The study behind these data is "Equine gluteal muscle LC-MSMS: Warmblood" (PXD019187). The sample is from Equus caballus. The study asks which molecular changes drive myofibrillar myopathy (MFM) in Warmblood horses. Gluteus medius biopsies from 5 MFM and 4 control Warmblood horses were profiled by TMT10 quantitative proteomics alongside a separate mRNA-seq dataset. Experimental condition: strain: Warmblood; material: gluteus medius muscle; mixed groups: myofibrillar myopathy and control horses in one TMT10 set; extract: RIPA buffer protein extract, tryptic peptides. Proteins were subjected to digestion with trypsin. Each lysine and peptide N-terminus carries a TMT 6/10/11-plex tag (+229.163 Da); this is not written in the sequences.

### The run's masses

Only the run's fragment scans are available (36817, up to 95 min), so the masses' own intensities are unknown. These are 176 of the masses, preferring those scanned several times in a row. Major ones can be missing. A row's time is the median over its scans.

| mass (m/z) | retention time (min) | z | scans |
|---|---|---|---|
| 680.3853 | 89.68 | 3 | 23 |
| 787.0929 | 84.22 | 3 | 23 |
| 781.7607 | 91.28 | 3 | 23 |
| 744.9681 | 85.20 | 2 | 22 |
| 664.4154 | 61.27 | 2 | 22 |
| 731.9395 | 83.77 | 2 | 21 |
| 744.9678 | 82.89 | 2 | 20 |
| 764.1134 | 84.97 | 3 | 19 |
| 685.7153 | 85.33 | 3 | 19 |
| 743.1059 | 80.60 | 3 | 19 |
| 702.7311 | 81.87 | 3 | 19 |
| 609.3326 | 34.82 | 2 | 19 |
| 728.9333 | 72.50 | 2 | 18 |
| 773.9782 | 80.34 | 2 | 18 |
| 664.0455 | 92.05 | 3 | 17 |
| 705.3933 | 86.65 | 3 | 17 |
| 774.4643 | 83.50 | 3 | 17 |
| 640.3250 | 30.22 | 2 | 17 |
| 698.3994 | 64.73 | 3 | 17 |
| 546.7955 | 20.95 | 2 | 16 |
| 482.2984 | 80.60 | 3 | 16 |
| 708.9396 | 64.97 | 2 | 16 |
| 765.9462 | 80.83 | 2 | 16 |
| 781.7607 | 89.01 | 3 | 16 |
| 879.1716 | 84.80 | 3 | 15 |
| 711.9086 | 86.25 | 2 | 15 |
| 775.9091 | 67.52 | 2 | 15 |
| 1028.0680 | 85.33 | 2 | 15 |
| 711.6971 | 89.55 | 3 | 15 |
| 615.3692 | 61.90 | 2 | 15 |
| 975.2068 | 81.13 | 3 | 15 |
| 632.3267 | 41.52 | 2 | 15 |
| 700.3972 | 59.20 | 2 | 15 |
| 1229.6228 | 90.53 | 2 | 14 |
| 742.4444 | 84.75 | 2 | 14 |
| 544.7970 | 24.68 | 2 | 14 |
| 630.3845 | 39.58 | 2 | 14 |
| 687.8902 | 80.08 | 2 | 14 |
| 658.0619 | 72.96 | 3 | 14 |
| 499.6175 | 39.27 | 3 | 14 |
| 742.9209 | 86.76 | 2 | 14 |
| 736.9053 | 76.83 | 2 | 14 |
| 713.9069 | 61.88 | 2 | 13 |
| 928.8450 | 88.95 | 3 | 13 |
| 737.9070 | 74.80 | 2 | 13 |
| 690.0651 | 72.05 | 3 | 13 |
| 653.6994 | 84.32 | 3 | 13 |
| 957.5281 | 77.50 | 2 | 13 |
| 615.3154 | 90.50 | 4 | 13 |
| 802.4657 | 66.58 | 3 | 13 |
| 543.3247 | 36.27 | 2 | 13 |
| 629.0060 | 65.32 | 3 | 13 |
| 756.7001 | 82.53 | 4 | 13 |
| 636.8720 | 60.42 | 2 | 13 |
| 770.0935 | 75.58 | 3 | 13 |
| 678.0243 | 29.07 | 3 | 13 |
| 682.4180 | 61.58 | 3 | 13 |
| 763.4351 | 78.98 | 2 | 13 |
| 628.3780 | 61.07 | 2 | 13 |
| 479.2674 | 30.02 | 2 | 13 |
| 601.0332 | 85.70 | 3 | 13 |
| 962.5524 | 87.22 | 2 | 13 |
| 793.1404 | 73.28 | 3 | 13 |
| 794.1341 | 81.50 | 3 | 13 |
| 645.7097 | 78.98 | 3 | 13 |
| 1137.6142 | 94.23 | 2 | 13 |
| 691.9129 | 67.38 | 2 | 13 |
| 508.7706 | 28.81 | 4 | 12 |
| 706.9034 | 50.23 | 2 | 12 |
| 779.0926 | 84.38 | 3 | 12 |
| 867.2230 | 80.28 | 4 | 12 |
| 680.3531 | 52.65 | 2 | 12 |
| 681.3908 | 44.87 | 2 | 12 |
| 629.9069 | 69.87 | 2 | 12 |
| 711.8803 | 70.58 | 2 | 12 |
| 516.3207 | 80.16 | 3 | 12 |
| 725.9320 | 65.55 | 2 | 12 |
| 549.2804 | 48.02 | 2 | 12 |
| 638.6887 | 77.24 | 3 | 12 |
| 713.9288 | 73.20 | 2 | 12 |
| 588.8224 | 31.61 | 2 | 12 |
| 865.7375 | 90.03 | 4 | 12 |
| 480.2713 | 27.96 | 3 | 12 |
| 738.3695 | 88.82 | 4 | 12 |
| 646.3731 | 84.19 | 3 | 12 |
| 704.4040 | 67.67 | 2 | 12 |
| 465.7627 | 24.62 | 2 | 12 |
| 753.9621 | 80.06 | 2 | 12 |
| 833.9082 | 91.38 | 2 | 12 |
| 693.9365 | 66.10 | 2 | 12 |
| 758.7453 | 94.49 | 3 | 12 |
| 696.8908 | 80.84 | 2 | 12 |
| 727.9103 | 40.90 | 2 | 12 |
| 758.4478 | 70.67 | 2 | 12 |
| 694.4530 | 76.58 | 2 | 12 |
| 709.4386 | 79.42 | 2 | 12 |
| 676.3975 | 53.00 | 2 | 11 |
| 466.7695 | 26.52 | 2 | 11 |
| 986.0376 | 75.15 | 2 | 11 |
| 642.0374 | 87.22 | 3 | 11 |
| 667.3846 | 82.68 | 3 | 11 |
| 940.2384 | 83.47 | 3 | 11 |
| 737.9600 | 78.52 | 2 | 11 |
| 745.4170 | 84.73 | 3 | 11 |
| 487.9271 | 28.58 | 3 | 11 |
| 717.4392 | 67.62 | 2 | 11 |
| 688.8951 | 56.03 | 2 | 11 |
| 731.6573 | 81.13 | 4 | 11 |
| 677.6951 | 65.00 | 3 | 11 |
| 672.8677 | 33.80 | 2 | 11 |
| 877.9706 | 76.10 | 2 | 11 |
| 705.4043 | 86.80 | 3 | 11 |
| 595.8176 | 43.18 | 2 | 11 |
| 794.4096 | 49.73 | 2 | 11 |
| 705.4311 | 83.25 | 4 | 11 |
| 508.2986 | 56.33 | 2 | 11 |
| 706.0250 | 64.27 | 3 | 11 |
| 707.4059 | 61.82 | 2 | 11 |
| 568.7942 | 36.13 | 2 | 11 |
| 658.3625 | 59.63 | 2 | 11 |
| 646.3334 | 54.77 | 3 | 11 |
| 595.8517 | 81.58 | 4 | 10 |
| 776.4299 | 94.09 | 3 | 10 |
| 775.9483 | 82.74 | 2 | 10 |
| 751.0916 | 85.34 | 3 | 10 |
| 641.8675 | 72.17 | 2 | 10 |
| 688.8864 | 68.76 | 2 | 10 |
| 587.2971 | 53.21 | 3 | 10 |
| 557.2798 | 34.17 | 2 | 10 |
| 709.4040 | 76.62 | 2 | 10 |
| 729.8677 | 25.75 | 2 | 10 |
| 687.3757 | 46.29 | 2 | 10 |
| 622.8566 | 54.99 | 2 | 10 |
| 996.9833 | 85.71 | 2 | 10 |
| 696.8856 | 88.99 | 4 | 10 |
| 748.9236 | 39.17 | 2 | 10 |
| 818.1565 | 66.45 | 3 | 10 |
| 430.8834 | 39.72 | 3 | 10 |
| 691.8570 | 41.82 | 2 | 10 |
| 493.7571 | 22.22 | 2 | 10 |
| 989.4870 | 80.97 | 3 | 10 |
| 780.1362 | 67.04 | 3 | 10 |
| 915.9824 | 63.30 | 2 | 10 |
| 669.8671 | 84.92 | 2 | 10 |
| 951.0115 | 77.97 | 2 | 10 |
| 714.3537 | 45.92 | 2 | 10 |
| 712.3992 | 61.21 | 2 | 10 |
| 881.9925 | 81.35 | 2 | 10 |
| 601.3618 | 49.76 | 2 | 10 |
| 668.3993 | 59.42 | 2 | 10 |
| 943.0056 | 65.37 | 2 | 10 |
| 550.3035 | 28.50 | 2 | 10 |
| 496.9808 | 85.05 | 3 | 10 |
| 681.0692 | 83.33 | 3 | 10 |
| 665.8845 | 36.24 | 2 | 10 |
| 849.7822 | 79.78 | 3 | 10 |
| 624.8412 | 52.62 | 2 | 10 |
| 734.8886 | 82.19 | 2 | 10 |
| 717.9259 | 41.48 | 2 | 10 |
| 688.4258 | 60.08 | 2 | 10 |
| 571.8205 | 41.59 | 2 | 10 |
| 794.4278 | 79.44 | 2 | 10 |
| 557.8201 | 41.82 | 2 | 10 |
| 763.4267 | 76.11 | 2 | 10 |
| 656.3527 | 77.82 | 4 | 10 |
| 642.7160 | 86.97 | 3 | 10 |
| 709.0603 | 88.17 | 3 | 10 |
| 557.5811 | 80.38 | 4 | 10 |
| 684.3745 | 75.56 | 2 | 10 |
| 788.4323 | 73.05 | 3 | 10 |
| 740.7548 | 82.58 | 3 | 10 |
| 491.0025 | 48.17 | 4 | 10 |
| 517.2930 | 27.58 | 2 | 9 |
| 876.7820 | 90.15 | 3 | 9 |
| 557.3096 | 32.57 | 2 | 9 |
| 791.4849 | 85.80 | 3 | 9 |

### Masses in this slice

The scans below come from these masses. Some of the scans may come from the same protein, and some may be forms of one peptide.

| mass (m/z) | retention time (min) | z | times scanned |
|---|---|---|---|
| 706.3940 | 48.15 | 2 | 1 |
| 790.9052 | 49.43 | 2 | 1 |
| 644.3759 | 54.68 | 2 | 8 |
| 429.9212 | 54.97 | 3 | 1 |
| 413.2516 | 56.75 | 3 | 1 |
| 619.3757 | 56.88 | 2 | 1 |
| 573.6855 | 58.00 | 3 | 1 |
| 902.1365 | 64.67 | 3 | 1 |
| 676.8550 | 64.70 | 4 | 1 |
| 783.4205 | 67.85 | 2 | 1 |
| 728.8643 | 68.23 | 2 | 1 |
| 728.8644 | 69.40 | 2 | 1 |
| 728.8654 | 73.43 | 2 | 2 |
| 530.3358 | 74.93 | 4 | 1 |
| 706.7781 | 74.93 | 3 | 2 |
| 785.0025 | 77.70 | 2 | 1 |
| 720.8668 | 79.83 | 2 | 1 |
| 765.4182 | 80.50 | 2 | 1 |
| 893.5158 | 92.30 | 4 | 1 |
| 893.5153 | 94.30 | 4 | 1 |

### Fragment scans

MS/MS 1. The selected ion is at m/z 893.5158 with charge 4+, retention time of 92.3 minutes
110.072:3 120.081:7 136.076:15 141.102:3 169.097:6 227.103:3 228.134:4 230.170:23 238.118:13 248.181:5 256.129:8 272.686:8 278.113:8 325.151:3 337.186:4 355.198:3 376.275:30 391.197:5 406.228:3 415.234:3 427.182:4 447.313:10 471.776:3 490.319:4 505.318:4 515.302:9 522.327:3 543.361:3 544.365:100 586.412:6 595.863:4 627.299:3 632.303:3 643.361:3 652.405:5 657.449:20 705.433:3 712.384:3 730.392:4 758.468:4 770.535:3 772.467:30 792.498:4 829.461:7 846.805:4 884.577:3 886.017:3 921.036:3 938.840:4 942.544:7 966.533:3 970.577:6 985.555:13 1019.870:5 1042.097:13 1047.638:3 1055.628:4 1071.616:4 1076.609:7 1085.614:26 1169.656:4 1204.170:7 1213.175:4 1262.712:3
Match: AVDQSVLLMKPEAELSPASVYNLLPAK
Confidence: 0.99
Protein: Alpha-2-macroglobulin (A2M, F6QAD8)
Assignments:
immonium Y: 136.076
internal-PA-CO: 141.102
internal-PA: 169.097
internal-PE: 227.103
internal-NL: 228.134
cleaved tag: 230.170
internal-SPA-H2O: 238.118
internal-SPA: 256.129
y3++: 272.686
internal-YN: 278.113
internal-PASV: 355.198
y1: 376.275
internal-YNL: 391.197
internal-PEAE: 427.182
y2: 447.313
b3: 515.302
y3: 544.365
internal-PEAELS: 627.299
internal-PASVYN: 632.303
b4: 643.361
y4: 657.449
b5-H2O: 712.384
b5: 730.392
y5: 770.535
b10++: 772.467
b6: 829.461
y6: 884.577
b13++: 921.036
b7: 942.544
b14++: 985.555
b15++: 1042.097
y7: 1047.638
b8: 1055.628
b16-H2O++: 1076.609
b16++: 1085.614
b18++: 1169.656
b19-H2O++: 1204.170
b19++: 1213.175
b20++: 1262.712

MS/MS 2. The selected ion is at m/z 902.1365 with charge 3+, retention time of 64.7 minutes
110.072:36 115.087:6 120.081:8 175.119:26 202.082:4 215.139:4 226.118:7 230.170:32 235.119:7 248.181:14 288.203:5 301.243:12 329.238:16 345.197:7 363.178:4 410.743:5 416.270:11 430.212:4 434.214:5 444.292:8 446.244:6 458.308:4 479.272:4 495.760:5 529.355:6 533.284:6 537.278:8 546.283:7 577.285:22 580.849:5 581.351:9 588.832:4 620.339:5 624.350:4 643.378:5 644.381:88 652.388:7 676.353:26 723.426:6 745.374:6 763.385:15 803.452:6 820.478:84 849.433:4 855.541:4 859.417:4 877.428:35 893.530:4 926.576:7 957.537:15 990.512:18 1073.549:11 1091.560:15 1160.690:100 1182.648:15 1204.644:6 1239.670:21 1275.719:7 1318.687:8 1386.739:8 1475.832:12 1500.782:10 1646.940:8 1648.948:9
Match: DTMVSNLTLNFGPQHPAAHGVLR
Confidence: 0.99
Protein: NADH dehydrogenase [ubiquinone] iron-sulfur protein 2, mitochondrial (NDUFS2, A0A9L0SFL8)
Assignments:
immonium H: 110.072
immonium F: 120.081
y1: 175.119
internal-SN: 202.082
internal-LT: 215.139
internal-PQ: 226.118
cleaved tag: 230.170
internal-HP: 235.119
y2: 288.203
b1: 345.197
internal-PQH: 363.178
y8++: 410.743
internal-FGPQ: 430.212
internal-QHPA: 434.214
y4: 444.292
b2: 446.244
y9++: 479.272
internal-PAAHGV: 533.284
b3: 577.285
y5: 581.351
y12++: 620.339
y6: 652.388
b4: 676.353
y7: 723.426
b5-H2O: 745.374
b5: 763.385
y8-NH3: 803.452
y8: 820.478
a6: 849.433
b6-H2O: 859.417
b6: 877.428
y9: 957.537
b7: 990.512
b8-H2O: 1073.549
b8: 1091.560
y11: 1182.648
b9: 1204.644
y12: 1239.670
b10: 1318.687
y13: 1386.739
y14: 1500.782
Further peaks fit a co-eluting peptide: VSLDPHAQVAVGILR, 2+, precursor 902.53. Ions: b2 416.270, y4 458.308, b3 529.355, b4 644.381, y8 855.541, y9 926.576, y11 1160.690, y12 1275.719, y14 1475.832

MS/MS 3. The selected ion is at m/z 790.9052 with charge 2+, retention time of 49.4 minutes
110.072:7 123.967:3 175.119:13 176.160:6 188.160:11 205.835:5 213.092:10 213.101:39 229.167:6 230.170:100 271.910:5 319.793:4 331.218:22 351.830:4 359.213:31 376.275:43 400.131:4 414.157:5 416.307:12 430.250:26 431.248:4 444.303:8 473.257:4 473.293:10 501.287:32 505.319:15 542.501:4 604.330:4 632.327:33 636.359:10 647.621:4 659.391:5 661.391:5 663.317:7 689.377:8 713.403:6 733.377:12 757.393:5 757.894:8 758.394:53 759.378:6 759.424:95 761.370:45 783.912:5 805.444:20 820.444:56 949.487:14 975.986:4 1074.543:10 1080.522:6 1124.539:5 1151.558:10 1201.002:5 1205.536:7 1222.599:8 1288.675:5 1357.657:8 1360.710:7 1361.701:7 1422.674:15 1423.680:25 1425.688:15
Match: EAAMEPSMEK
Confidence: 0.99
Protein: Growth hormone inducible transmembrane protein (GHITM, K9K4F5)
Assignments:
cleaved tag: 230.170
a1: 331.218
b1: 359.213
y1: 376.275
b2: 430.250
b2 13C: 431.248
a3: 473.293
b3: 501.287
y2: 505.319
a4: 604.330
b4: 632.327
y3: 636.359
a5: 733.377
b5: 761.370
y5: 820.444
y6: 949.487
y7: 1080.522
y8: 1151.558
b9: 1205.536
y9: 1222.599

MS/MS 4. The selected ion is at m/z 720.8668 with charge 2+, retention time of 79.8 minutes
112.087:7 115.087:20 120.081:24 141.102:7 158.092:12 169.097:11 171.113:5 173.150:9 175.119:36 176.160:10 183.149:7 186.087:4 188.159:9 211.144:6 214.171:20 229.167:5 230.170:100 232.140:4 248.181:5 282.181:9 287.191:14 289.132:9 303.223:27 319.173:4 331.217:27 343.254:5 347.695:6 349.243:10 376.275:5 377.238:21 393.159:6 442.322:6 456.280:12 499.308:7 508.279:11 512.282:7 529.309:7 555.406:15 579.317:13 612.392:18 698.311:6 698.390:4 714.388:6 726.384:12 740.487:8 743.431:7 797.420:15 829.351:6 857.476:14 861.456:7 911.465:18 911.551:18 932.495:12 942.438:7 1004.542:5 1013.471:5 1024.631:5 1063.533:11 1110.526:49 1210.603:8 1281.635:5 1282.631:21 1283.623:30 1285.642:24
Match: TPALMNFMMR
Confidence: 0.99
Protein: Growth hormone inducible transmembrane protein (GHITM, K9K4F5)
Assignments:
immonium R-NH3: 112.087
immonium F: 120.081
y1-NH3: 158.092
y1: 175.119
cleaved tag: 230.170
internal-PAL: 282.181
y2-NH3: 289.132
a1: 303.223
b1: 331.217
internal-MNF: 393.159
b3: 499.308
b4: 612.392
y5: 698.311
b5: 743.431
y6: 829.351
b6: 857.476
y7: 942.438
b7: 1004.542
y8: 1013.471
y9: 1110.526
Further peaks fit a co-eluting peptide: FMAFANPLSGR, 2+, precursor 720.38. Ions: y2 232.140, y3 319.173, b2 508.279, y5 529.309, b3 579.317, y7 714.388, b4 726.384, b5 797.420, y8 861.456, b6 911.465, y9 932.495, y10 1063.533

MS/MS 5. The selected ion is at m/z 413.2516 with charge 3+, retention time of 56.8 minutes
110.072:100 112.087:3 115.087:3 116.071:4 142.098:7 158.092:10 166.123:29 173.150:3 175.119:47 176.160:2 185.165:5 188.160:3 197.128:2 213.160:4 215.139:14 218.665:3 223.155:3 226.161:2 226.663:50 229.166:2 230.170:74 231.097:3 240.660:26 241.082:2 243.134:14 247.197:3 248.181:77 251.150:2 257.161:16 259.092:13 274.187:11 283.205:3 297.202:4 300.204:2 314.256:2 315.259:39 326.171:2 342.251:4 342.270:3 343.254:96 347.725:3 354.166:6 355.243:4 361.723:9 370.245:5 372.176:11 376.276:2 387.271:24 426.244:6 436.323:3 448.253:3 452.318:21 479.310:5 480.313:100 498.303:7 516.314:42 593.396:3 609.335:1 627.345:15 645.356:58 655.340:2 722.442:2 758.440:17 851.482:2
Match: IHLEELVR
Confidence: 0.99
Protein: Xaa-Pro dipeptidase (PEPD, A0A9L0RR29)
Assignments:
immonium H: 110.072
immonium R-NH3: 112.087
y1-NH3: 158.092
y1: 175.119
internal-LV-CO: 185.165
internal-LV: 213.160
internal-LE-CO: 215.139
internal-HL-CO: 223.155
cleaved tag: 230.170
internal-EE-CO: 231.097
b2++: 240.660
internal-EE-H2O: 241.082
internal-LE: 243.134
internal-HL: 251.150
y2-NH3: 257.161
internal-EE: 259.092
y2: 274.187
b3++: 297.202
a1: 315.259
b1: 343.254
internal-LEE-H2O: 354.166
b4++: 361.723
y3-NH3: 370.245
internal-LEE: 372.176
y3: 387.271
b5++: 426.244
y7++: 448.253
a2: 452.318
b2: 480.313
y4-H2O: 498.303
y4: 516.314
b3: 593.396
y5-H2O: 627.345
y5: 645.356
b4: 722.442
y6: 758.440
b5: 851.482

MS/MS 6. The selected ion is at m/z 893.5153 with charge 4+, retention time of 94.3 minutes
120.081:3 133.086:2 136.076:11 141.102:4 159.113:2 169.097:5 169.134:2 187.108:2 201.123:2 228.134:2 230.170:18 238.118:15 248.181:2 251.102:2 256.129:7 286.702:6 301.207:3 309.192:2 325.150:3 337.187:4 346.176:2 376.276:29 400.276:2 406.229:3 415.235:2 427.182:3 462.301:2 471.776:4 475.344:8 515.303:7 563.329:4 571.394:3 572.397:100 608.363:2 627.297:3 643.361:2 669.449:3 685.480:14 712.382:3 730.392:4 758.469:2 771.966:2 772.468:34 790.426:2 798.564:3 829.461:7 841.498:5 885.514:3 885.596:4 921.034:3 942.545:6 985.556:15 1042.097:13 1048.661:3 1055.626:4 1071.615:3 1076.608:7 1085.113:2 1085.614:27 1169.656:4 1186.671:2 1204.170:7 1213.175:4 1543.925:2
Same precursor as scan 1, but 2 min later. The peaks in common include that scan's b10++, b13++, b14++, b15++, b16++, b18++, b19++ and y1.
Match: AVDQSVLLMKPEAELSPASVYNLLPAK
Confidence: 0.99
Protein: Alpha-2-macroglobulin (A2M, F6QAD8)
Assignments:
immonium Y: 136.076
internal-PA-CO: 141.102
internal-SV-CO: 159.113
internal-PA: 169.097
internal-SV: 187.108
internal-LS: 201.123
internal-NL: 228.134
cleaved tag: 230.170
internal-SPA-H2O: 238.118
internal-SPA: 256.129
b1: 301.207
y1: 376.276
b2: 400.276
internal-PEAE: 427.182
b3: 515.303
y9-H2O++: 608.363
internal-PEAELS: 627.297
b4: 643.361
b5-H2O: 712.382
b5: 730.392
b10++: 772.468
b6: 829.461
b12++: 885.514
b13++: 921.034
b7: 942.545
b14++: 985.556
b15++: 1042.097
b8: 1055.626
b16-H2O++: 1076.608
b16++: 1085.614
b18++: 1169.656
b9: 1186.671
b19-H2O++: 1204.170
b19++: 1213.175
b10: 1543.925

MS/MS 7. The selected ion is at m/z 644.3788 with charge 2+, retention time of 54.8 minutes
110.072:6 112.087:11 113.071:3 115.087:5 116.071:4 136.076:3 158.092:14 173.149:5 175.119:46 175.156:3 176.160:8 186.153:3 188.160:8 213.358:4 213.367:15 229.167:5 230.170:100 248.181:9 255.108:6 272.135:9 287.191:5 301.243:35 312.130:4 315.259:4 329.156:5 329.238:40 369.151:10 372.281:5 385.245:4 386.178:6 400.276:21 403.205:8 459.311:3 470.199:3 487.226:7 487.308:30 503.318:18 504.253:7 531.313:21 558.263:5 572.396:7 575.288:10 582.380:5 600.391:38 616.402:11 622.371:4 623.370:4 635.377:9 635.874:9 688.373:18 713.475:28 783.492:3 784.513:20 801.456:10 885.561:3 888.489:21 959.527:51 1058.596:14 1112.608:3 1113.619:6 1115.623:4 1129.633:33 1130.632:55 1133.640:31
Match: VASILATGGNR
Confidence: 0.99
Protein: Growth hormone inducible transmembrane protein (GHITM, K9K4F5)
Assignments:
immonium R-NH3: 112.087
y1-NH3: 158.092
y1: 175.119
cleaved tag: 230.170
y2-NH3: 272.135
a1: 301.243
y3-NH3: 329.156
b1: 329.238
a2: 372.281
internal-ASIL: 385.245
y4-NH3: 386.178
b2: 400.276
y4: 403.205
a3: 459.311
y5-NH3: 487.226
b3: 487.308
y5: 504.253
y6-NH3: 558.263
a4: 572.396
y6: 575.288
b4-H2O: 582.380
b4: 600.391
parent-H2O++: 635.377
parent-NH3++: 635.874
y7: 688.373
b5: 713.475
b6: 784.513
y8: 801.456
b7: 885.561
y9: 888.489
y10: 959.527

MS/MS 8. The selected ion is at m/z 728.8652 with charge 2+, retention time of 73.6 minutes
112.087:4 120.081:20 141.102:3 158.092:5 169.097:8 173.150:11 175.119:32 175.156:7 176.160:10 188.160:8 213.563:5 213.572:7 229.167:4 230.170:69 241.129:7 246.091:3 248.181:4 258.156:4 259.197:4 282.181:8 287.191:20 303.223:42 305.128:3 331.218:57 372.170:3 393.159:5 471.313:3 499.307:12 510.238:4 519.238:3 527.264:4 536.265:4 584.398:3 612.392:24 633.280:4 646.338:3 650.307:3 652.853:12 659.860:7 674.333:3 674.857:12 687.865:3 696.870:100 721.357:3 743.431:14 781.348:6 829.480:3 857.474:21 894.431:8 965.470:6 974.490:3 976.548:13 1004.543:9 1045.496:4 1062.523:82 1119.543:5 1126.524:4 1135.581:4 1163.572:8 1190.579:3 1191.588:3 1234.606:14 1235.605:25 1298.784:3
Relative to scan 4, the neutral mass is about 16.00 Da heavier. Shared peaks include scan 4's b1, b3, b4, b5, b6, b7 and y1. Shifted by that mass: that scan's y9 to 1126.524.
Match: TPALMNFMM(+15.99)R
Confidence: 0.95
Protein: Growth hormone inducible transmembrane protein (GHITM, K9K4F5)
Assignments:
immonium R-NH3: 112.087
immonium F: 120.081
y1-NH3: 158.092
y1: 175.119
cleaved tag: 230.170
y2-CH4SO: 258.156
internal-PAL: 282.181
a1: 303.223
y2-NH3: 305.128
b1: 331.218
internal-MNF: 393.159
a3: 471.313
b3: 499.307
internal-PALMN: 527.264
y4-CH4SO: 536.265
a4: 584.398
b4: 612.392
y5-CH4SO: 650.307
internal-PALMNF: 674.333
parent-CH4SO++: 696.870
b5: 743.431
y6-CH4SO: 781.348
a6: 829.480
b6: 857.474
y7-CH4SO: 894.431
y8-CH4SO: 965.470
a7: 976.548
b7: 1004.543
y9-CH4SO: 1062.523
y9: 1126.524
b8: 1135.581

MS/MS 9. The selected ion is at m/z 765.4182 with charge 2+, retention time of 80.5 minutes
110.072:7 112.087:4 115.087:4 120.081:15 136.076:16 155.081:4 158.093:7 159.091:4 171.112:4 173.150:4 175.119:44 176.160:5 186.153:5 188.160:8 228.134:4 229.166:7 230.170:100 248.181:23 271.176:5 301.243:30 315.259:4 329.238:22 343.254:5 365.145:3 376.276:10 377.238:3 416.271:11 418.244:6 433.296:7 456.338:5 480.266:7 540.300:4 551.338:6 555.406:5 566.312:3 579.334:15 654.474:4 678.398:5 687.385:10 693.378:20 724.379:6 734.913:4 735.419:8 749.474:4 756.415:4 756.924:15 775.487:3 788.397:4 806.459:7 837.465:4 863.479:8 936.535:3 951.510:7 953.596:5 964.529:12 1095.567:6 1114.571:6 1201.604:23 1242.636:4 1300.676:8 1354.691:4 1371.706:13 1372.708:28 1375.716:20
Match: VSYNIGTMFLR
Confidence: 0.99
Protein: Guanylate cyclase soluble subunit alpha-2 (GUCY1A2, F6SLT6)
Assignments:
immonium R-NH3: 112.087
immonium F: 120.081
immonium Y: 136.076
y1-NH3: 158.093
internal-IG: 171.112
y1: 175.119
internal-NI: 228.134
cleaved tag: 230.170
y2-NH3: 271.176
a1: 301.243
b1: 329.238
internal-SYN: 365.145
b2: 416.271
y3-NH3: 418.244
a3: 551.338
y4: 566.312
b3: 579.334
b4: 693.378
y6: 724.379
parent-H2O++: 756.415
b5: 806.459
y7: 837.465
b6: 863.479
a7: 936.535
y8: 951.510
b7: 964.529
b8: 1095.567
y9: 1114.571
y10: 1201.604
b9: 1242.636

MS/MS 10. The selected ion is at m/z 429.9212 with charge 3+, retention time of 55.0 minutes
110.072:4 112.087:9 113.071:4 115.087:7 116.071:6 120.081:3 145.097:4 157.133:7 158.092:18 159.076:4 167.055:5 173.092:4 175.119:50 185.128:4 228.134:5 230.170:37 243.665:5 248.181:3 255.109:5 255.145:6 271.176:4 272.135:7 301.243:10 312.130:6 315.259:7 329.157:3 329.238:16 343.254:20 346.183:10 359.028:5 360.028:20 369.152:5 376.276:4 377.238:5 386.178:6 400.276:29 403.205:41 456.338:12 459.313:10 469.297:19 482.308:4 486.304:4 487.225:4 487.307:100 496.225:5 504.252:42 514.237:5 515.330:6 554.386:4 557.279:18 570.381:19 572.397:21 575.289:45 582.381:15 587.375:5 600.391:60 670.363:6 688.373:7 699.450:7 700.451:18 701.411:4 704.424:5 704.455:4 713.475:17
The same neutral mass as scan 7, at another charge and at about the same time. Recurring here: scan 7's b3, b4, b5, y1, y4, y5, y6 and y7.
Match: VASILATGGNR
Confidence: 0.99
Protein: Growth hormone inducible transmembrane protein (GHITM, K9K4F5)
Assignments:
immonium R-NH3: 112.087
internal-AT-CO: 145.097
internal-LA-CO: 157.133
y1-NH3: 158.092
internal-AS: 159.076
internal-AT: 173.092
y1: 175.119
internal-LA: 185.128
cleaved tag: 230.170
y2-NH3: 272.135
a1: 301.243
y3-NH3: 329.157
b1: 329.238
y3: 346.183
y4-NH3: 386.178
b2: 400.276
y4: 403.205
a3: 459.313
b3-H2O: 469.297
y5-NH3: 487.225
b3: 487.307
y5: 504.252
y6-H2O: 557.279
a4: 572.397
y6: 575.289
b4-H2O: 582.381
b4: 600.391
y7-H2O: 670.363
y7: 688.373
b5: 713.475

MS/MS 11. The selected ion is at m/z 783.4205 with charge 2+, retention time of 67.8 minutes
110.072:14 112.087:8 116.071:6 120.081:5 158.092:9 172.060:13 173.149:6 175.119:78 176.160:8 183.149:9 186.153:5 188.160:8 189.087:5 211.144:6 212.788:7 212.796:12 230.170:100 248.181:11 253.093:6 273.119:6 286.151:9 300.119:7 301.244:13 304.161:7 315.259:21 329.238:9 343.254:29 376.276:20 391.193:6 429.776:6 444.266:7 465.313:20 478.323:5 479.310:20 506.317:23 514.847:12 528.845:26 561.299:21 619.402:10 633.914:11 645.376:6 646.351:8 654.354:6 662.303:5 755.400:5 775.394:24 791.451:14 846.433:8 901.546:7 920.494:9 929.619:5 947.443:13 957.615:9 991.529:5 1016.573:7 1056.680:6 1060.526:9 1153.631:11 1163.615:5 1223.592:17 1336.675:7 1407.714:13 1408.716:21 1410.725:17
Match: LYIGDEATALDR
Confidence: 0.99
Protein: Dual specificity phosphatase 29 (DUSP29, P0C592)
Assignments:
immonium R-NH3: 112.087
y1-NH3: 158.092
y1: 175.119
cleaved tag: 230.170
y2-NH3: 273.119
a1: 315.259
b1: 343.254
a2: 478.323
b2: 506.317
b3: 619.402
y6: 646.351
y7: 775.394
b5: 791.451
b6: 920.494
y9: 947.443
b7: 991.529
y10: 1060.526
b9: 1163.615
y11: 1223.592

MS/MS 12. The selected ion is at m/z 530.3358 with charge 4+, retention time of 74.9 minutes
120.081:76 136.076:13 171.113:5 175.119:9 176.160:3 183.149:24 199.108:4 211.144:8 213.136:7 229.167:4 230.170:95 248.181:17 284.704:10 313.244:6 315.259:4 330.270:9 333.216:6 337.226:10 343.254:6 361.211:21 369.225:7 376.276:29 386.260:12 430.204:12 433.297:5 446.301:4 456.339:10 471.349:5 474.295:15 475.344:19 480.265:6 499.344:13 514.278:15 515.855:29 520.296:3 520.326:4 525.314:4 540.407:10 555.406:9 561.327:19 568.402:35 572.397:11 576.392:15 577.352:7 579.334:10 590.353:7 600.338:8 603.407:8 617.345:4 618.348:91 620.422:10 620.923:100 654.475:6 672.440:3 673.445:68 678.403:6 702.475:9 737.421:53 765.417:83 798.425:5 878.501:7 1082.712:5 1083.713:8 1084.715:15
Match: MISGFIPLKPTVK
Confidence: 0.99
Protein: Alpha-2-macroglobulin (A2M, F6QAD8)
Assignments:
immonium F: 120.081
internal-PT-CO: 171.113
internal-IP-CO: 183.149
internal-PT: 199.108
internal-IP: 211.144
cleaved tag: 230.170
a1: 333.216
y4++: 337.226
b1: 361.211
y1: 376.276
a2: 446.301
internal-LK: 471.349
b2: 474.295
y2: 475.344
y5++: 515.855
b3: 561.327
internal-PLK: 568.402
y6++: 572.397
y3: 576.392
a4: 590.353
b4-H2O: 600.338
b4: 618.348
y7++: 620.923
y4: 673.445
a5: 737.421
b5: 765.417
b6: 878.501
Further peaks fit a co-eluting peptide: IIFVVGGPGSGK, 3+, precursor 530.33. Ions: y2 433.297, b2 456.339, y3 520.326, y4 577.352, b3 603.407, b4 702.475

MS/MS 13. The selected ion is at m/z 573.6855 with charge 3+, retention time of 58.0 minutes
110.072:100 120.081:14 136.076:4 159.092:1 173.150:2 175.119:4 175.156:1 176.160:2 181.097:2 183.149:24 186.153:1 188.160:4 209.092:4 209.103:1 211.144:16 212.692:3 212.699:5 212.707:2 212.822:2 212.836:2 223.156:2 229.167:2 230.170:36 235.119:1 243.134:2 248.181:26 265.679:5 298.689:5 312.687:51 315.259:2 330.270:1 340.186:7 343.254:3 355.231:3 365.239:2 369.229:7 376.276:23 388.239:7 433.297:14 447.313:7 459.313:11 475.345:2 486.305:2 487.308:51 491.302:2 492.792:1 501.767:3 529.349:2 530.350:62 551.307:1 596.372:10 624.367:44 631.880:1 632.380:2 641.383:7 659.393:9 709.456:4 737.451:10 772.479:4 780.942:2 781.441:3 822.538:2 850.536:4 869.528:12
Match: TGVHILPLEPGK
Confidence: 0.99
Protein: Alpha-2-macroglobulin (A2M, F6QAD8)
Assignments:
immonium H: 110.072
internal-LP-CO: 183.149
internal-LP: 211.144
cleaved tag: 230.170
internal-LE: 243.134
y3++: 265.679
b4++: 312.687
internal-PLE: 340.186
b5++: 369.229
y1: 376.276
b2: 388.239
y2: 433.297
a3: 459.313
b3: 487.308
y3: 530.350
a4: 596.372
b4: 624.367
y4-H2O: 641.383
y4: 659.393
a5: 709.456
b5: 737.451
y5: 772.479
a6: 822.538
b6: 850.536
y6: 869.528

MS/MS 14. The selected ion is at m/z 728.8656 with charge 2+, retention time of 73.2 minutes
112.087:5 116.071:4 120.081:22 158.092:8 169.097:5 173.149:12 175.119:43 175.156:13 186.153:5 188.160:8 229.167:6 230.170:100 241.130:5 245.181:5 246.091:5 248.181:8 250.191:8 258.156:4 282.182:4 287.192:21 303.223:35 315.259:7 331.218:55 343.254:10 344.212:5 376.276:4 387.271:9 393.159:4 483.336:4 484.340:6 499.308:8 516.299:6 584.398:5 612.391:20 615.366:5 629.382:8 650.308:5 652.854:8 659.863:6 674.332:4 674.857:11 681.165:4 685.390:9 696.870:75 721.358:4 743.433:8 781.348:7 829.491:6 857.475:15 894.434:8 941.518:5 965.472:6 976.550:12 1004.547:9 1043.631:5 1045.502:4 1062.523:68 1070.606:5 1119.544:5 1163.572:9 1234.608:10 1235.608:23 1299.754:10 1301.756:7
The same precursor as scan 8 and at about the same time. Shared peaks include scan 8's b1, b3, b4, b5, b6, b7 and y1.
Match: TPALMNFMM(+15.99)R
Confidence: 0.50
Alternatives: TPALMNFM(+15.99)MR (0.45)
Protein: Growth hormone inducible transmembrane protein (GHITM, K9K4F5)
Assignments (best match):
immonium R-NH3: 112.087
immonium F: 120.081
y1-NH3: 158.092
y1: 175.119
cleaved tag: 230.170
y2-CH4SO: 258.156
internal-PAL: 282.182
a1: 303.223
b1: 331.218
internal-MNF: 393.159
b3: 499.308
a4: 584.398
b4: 612.391
y5-CH4SO: 650.308
internal-PALMNF: 674.332
parent-CH4SO++: 696.870
b5: 743.433
y6-CH4SO: 781.348
a6: 829.491
b6: 857.475
y7-CH4SO: 894.434
y8-CH4SO: 965.472
a7: 976.550
b7: 1004.547
y9-CH4SO: 1062.523

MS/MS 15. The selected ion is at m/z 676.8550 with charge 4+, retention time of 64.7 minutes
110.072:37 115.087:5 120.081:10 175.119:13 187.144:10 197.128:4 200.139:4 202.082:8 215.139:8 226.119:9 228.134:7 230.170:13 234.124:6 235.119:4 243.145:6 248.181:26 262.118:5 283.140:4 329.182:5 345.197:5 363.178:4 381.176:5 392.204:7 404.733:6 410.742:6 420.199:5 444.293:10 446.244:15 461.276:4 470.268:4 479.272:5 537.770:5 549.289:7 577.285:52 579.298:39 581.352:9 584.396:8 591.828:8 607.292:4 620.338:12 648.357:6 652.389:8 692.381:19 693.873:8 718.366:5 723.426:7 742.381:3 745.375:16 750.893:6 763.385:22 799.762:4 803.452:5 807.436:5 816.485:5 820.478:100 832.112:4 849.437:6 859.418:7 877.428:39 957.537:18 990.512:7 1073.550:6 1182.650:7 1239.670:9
The same neutral mass as scan 2, in a different charge state and at about the same time. Recurring here: scan 2's y7, y8, y8++, y9, y9++, y11, y12 and y12++.
Match: DTMVSNLTLNFGPQHPAAHGVLR
Confidence: 0.99
Protein: NADH dehydrogenase [ubiquinone] iron-sulfur protein 2, mitochondrial (NDUFS2, A0A9L0SFL8)
Assignments:
immonium H: 110.072
immonium F: 120.081
y1: 175.119
internal-LT-CO: 187.144
internal-LT-H2O: 197.128
internal-NL-CO: 200.139
internal-SN: 202.082
internal-LT: 215.139
internal-PQ: 226.119
internal-NL: 228.134
cleaved tag: 230.170
internal-NF-CO: 234.124
internal-HP: 235.119
internal-NF: 262.118
internal-GPQ: 283.140
internal-NLT: 329.182
b1: 345.197
internal-PQH: 363.178
y8++: 410.742
internal-GPQH: 420.199
y4: 444.293
b2: 446.244
y9++: 479.272
a3: 549.289
b3: 577.285
y5: 581.352
y11++: 591.828
y12++: 620.338
y6: 652.389
y13++: 693.873
y7: 723.426
y14-NH3++: 742.381
b5-H2O: 745.375
y14++: 750.893
b5: 763.385
y8-NH3: 803.452
y15++: 807.436
y8: 820.478
a6: 849.437
b6-H2O: 859.418
b6: 877.428
y9: 957.537
b7: 990.512
b8-H2O: 1073.550
y11: 1182.650
y12: 1239.670

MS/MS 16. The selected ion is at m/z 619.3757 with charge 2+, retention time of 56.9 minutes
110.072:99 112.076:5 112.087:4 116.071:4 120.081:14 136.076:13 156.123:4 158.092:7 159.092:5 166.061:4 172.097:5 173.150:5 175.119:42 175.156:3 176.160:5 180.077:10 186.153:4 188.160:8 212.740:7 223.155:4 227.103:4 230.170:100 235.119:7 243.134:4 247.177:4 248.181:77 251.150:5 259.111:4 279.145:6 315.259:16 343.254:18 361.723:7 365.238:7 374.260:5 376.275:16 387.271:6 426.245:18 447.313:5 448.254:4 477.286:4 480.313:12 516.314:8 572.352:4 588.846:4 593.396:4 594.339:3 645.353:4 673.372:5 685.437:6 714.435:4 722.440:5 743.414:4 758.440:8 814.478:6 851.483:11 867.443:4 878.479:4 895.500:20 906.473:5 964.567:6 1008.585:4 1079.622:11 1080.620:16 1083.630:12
The same neutral mass as scan 5, at another charge and at about the same time. The peaks in common include that scan's b5, b5++, y1, y3, y4, y5, y6 and y7++.
Match: IHLEELVR
Confidence: 0.99
Protein: Xaa-Pro dipeptidase (PEPD, A0A9L0RR29)
Assignments:
immonium H: 110.072
immonium R-NH3: 112.087
y1-NH3: 158.092
y1: 175.119
internal-HL-CO: 223.155
cleaved tag: 230.170
internal-LE: 243.134
internal-HL: 251.150
a1: 315.259
b1: 343.254
b4++: 361.723
y3: 387.271
b5++: 426.245
y7++: 448.254
b2: 480.313
y4: 516.314
b3: 593.396
y5: 645.353
b4: 722.440
y6: 758.440
b5: 851.483
y7-NH3: 878.479
y7: 895.500
b6: 964.567

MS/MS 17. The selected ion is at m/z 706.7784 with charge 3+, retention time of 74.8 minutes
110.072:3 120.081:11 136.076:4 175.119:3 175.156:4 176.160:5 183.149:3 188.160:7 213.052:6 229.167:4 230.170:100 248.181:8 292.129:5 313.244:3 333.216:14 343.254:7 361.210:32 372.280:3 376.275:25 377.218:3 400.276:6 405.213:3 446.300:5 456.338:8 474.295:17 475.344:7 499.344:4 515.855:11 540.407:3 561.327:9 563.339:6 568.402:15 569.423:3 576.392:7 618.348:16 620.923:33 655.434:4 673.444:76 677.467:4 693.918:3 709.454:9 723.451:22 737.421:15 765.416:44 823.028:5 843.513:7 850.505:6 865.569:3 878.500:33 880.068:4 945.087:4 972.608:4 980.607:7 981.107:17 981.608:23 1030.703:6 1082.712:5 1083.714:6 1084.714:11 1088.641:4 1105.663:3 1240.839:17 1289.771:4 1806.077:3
The same neutral mass as scan 12, at another charge and at about the same time. The peaks in common include that scan's b5, b6, y1, y2, y3, y4, y5++ and y7++.
Match: MISGFIPLKPTVK
Confidence: 0.99
Protein: Alpha-2-macroglobulin (A2M, F6QAD8)
Assignments:
immonium F: 120.081
cleaved tag: 230.170
internal-SGF: 292.129
a1: 333.216
b1: 361.210
y1: 376.275
internal-ISGF: 405.213
a2: 446.300
b2: 474.295
y2: 475.344
y5++: 515.855
b3: 561.327
internal-PLK: 568.402
y3: 576.392
b4: 618.348
y7++: 620.923
y4-H2O: 655.434
y4: 673.444
y8++: 677.467
b9++: 723.451
a5: 737.421
b5: 765.416
y11++: 823.028
a6: 850.505
internal-PLKPTV: 865.569
b6: 878.500
y5: 1030.703
b8: 1088.641
y7: 1240.839

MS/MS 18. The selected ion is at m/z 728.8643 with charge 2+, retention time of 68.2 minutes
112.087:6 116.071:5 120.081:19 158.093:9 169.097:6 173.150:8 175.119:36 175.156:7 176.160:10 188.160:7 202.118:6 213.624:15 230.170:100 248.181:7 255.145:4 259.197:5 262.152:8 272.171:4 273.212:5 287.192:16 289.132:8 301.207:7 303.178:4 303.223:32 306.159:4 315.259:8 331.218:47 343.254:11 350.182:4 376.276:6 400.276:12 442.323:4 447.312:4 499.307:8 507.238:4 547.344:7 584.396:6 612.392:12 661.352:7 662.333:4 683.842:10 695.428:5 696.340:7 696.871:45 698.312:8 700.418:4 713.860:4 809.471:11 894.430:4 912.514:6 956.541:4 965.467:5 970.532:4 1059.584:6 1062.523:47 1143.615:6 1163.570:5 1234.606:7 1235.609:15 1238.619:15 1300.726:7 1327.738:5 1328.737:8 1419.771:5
Same precursor as scan 8, but 5 min earlier. A modification may sit on another residue here, which would move the fragments between the two sites. Shared peaks include scan 8's b1, b3, b4 and y1.
Match: TPALM(+15.99)NFMMR
Confidence: 0.95
Alternatives: TPALMNFM(+15.99)MR (0.05)
Protein: Growth hormone inducible transmembrane protein (GHITM, K9K4F5)
Assignments (best match):
immonium R-NH3: 112.087
immonium F: 120.081
y1-NH3: 158.093
y1: 175.119
cleaved tag: 230.170
y2-NH3: 289.132
a1: 303.223
y2: 306.159
b1: 331.218
a2: 400.276
b3: 499.307
a4: 584.396
b4: 612.392
b5-CH4SO: 695.428
parent-CH4SO++: 696.871
y5: 698.312
b6-CH4SO: 809.471
y7-CH4SO: 894.430
b7-CH4SO: 956.541
y8-CH4SO: 965.467
y9-CH4SO: 1062.523

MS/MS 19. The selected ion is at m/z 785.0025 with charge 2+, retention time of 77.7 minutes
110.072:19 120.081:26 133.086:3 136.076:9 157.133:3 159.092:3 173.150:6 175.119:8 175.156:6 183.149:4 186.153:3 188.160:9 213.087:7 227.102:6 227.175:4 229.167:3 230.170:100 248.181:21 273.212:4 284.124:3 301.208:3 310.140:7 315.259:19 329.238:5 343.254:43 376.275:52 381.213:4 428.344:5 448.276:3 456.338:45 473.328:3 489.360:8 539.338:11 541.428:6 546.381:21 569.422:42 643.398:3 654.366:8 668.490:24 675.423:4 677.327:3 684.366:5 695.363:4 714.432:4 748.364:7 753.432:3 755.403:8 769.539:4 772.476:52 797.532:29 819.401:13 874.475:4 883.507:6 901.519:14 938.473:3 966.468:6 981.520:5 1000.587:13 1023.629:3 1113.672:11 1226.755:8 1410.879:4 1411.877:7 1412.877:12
Match: LLLVEPEGIK
Confidence: 0.99
Protein: Alpha-2-macroglobulin (A2M, F6QAD8)
Assignments:
internal-EP: 227.102
internal-LL: 227.175
cleaved tag: 230.170
internal-PEG: 284.124
a1: 315.259
b1: 343.254
y1: 376.275
a2: 428.344
b2: 456.338
y2: 489.360
a3: 541.428
y3: 546.381
b3: 569.422
b4: 668.490
y4: 675.423
a5: 769.539
y5: 772.476
b5: 797.532
y6-H2O: 883.507
y6: 901.519
y7: 1000.587
b7: 1023.629
y8: 1113.672
y9: 1226.755
Further peaks fit a co-eluting peptide: NM(+15.99)WAAFPPDVGGNVDYK, 3+, precursor 785.73. Ions: y2 539.338, y3 654.366, b3 677.327, b4 748.364, y4 753.432, b5 819.401, b6 966.468, y7 981.520

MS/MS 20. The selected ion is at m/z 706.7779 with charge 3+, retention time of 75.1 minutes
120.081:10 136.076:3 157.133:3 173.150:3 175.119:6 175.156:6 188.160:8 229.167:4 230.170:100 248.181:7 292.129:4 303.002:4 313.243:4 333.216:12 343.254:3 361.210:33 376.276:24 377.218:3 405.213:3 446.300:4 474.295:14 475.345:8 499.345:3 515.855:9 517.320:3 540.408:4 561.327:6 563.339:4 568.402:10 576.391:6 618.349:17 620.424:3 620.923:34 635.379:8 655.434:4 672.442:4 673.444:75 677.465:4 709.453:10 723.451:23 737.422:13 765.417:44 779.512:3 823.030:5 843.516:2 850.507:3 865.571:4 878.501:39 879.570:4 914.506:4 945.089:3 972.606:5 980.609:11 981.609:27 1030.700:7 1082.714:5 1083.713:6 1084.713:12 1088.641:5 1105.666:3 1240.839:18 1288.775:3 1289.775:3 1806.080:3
Same precursor as scan 17 and at about the same time. The peaks in common include that scan's y3, y4, y5, y5++, y7, y7++, y8++ and y11++.
Match: MISGFIPLKPTVK
Confidence: 0.99
Protein: Alpha-2-macroglobulin (A2M, F6QAD8)
Assignments:
immonium F: 120.081
cleaved tag: 230.170
internal-SGF: 292.129
a1: 333.216
b1: 361.210
y1: 376.276
internal-ISGF: 405.213
a2: 446.300
b2: 474.295
y2: 475.345
y5++: 515.855
b3: 561.327
internal-PLK: 568.402
y3: 576.391
b4: 618.349
y7++: 620.923
y4-H2O: 655.434
y4: 673.444
y8++: 677.465
b9++: 723.451
a5: 737.422
b5: 765.417
y10++: 779.512
y11++: 823.030
a6: 850.507
internal-PLKPTV: 865.571
b6: 878.501
y12++: 879.570
y5: 1030.700
b8: 1088.641
y7: 1240.839

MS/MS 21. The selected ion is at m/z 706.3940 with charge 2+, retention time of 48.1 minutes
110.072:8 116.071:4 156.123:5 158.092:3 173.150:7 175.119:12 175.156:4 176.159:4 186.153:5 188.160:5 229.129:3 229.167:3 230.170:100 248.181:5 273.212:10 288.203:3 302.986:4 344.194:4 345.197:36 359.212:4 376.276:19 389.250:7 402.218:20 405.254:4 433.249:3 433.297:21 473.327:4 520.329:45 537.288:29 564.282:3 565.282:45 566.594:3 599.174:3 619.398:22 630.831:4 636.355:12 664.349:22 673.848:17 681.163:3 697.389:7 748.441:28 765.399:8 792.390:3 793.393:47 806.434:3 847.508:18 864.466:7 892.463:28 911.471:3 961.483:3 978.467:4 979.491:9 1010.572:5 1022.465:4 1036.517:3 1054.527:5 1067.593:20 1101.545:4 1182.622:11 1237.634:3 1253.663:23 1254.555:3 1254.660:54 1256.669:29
Match: SYSPERSK
Confidence: 0.25
Alternatives: PYTEATSGK (0.20); other (0.55)
Assignments (best match):
cleaved tag: 230.170
y1: 376.276
y3: 619.398
a4: 636.355
b4: 664.349
parent-H2O++: 697.389
y4: 748.441
a5: 765.399
b5: 793.393
b7: 1036.517

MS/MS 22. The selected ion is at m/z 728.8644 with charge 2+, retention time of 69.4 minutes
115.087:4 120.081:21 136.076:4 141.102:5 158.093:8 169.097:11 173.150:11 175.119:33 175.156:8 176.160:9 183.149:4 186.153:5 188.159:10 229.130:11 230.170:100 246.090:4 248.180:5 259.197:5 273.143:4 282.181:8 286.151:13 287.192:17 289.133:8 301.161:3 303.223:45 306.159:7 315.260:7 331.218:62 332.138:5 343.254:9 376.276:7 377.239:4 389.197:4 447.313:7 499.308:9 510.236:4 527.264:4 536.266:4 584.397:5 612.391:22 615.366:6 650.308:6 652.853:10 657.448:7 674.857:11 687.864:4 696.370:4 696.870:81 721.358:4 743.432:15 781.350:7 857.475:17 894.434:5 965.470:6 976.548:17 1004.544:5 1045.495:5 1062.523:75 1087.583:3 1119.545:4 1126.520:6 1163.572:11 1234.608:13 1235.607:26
The same precursor as scan 18. A modification may sit on another residue here, which would move the fragments between the two sites. Recurring here: scan 18's b1, b3, b4, y1 and y2.
Match: TPALMNFM(+15.99)MR
Confidence: 0.98
Protein: Growth hormone inducible transmembrane protein (GHITM, K9K4F5)
Assignments:
immonium F: 120.081
y1-NH3: 158.093
y1: 175.119
cleaved tag: 230.170
internal-PAL: 282.181
y2-NH3: 289.133
a1: 303.223
y2: 306.159
b1: 331.218
y3-CH4SO: 389.197
b3: 499.308
internal-PALMN: 527.264
y4-CH4SO: 536.266
a4: 584.397
b4: 612.391
y5-CH4SO: 650.308
parent-CH4SO++: 696.870
b5: 743.432
y6-CH4SO: 781.350
b6: 857.475
y7-CH4SO: 894.434
y8-CH4SO: 965.470
a7: 976.548
b7: 1004.544
y9-CH4SO: 1062.523
b8-CH4SO: 1087.583
y9: 1126.520

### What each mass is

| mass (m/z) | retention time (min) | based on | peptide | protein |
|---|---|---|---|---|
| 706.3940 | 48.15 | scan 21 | SYSPERSK (only a guess) | - |
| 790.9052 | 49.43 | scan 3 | EAAMEPSMEK | GHITM |
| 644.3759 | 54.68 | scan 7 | VASILATGGNR | GHITM |
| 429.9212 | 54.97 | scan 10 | VASILATGGNR | GHITM |
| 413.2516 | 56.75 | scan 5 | IHLEELVR | PEPD |
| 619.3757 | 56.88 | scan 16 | IHLEELVR | PEPD |
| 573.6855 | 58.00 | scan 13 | TGVHILPLEPGK | A2M |
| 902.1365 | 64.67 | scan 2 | DTMVSNLTLNFGPQHPAAHGVLR | NDUFS2 |
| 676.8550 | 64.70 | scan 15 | DTMVSNLTLNFGPQHPAAHGVLR | NDUFS2 |
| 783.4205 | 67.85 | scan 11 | LYIGDEATALDR | DUSP29 |
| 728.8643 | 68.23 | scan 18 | TPALM(+15.99)NFMMR (site uncertain) | GHITM |
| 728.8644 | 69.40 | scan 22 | TPALMNFM(+15.99)MR | GHITM |
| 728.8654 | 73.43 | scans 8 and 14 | TPALMNFMM(+15.99)R | GHITM |
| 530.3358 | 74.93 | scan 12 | MISGFIPLKPTVK | A2M |
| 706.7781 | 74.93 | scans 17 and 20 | MISGFIPLKPTVK | A2M |
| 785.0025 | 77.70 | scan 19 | LLLVEPEGIK | A2M |
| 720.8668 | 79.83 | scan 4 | TPALMNFMMR | GHITM |
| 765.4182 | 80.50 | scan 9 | VSYNIGTMFLR | GUCY1A2 |
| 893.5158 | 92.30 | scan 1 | AVDQSVLLMKPEAELSPASVYNLLPAK | A2M |
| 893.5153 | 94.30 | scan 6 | AVDQSVLLMKPEAELSPASVYNLLPAK | A2M |

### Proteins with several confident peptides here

- Scans 1, 6, 12, 13, 17, 19 and 20: 4 peptides of Alpha-2-macroglobulin (A2M, F6QAD8). These scans cover residues 510-521, 601-627, 897-906 and 1380-1392 of its 1467 residues.
- Scans 3, 4, 7, 8, 10, 14, 18 and 22: 3 peptides of Growth hormone inducible transmembrane protein (GHITM, K9K4F5). These scans cover residues 64-73, 148-157 and 333-343 of its 345 residues.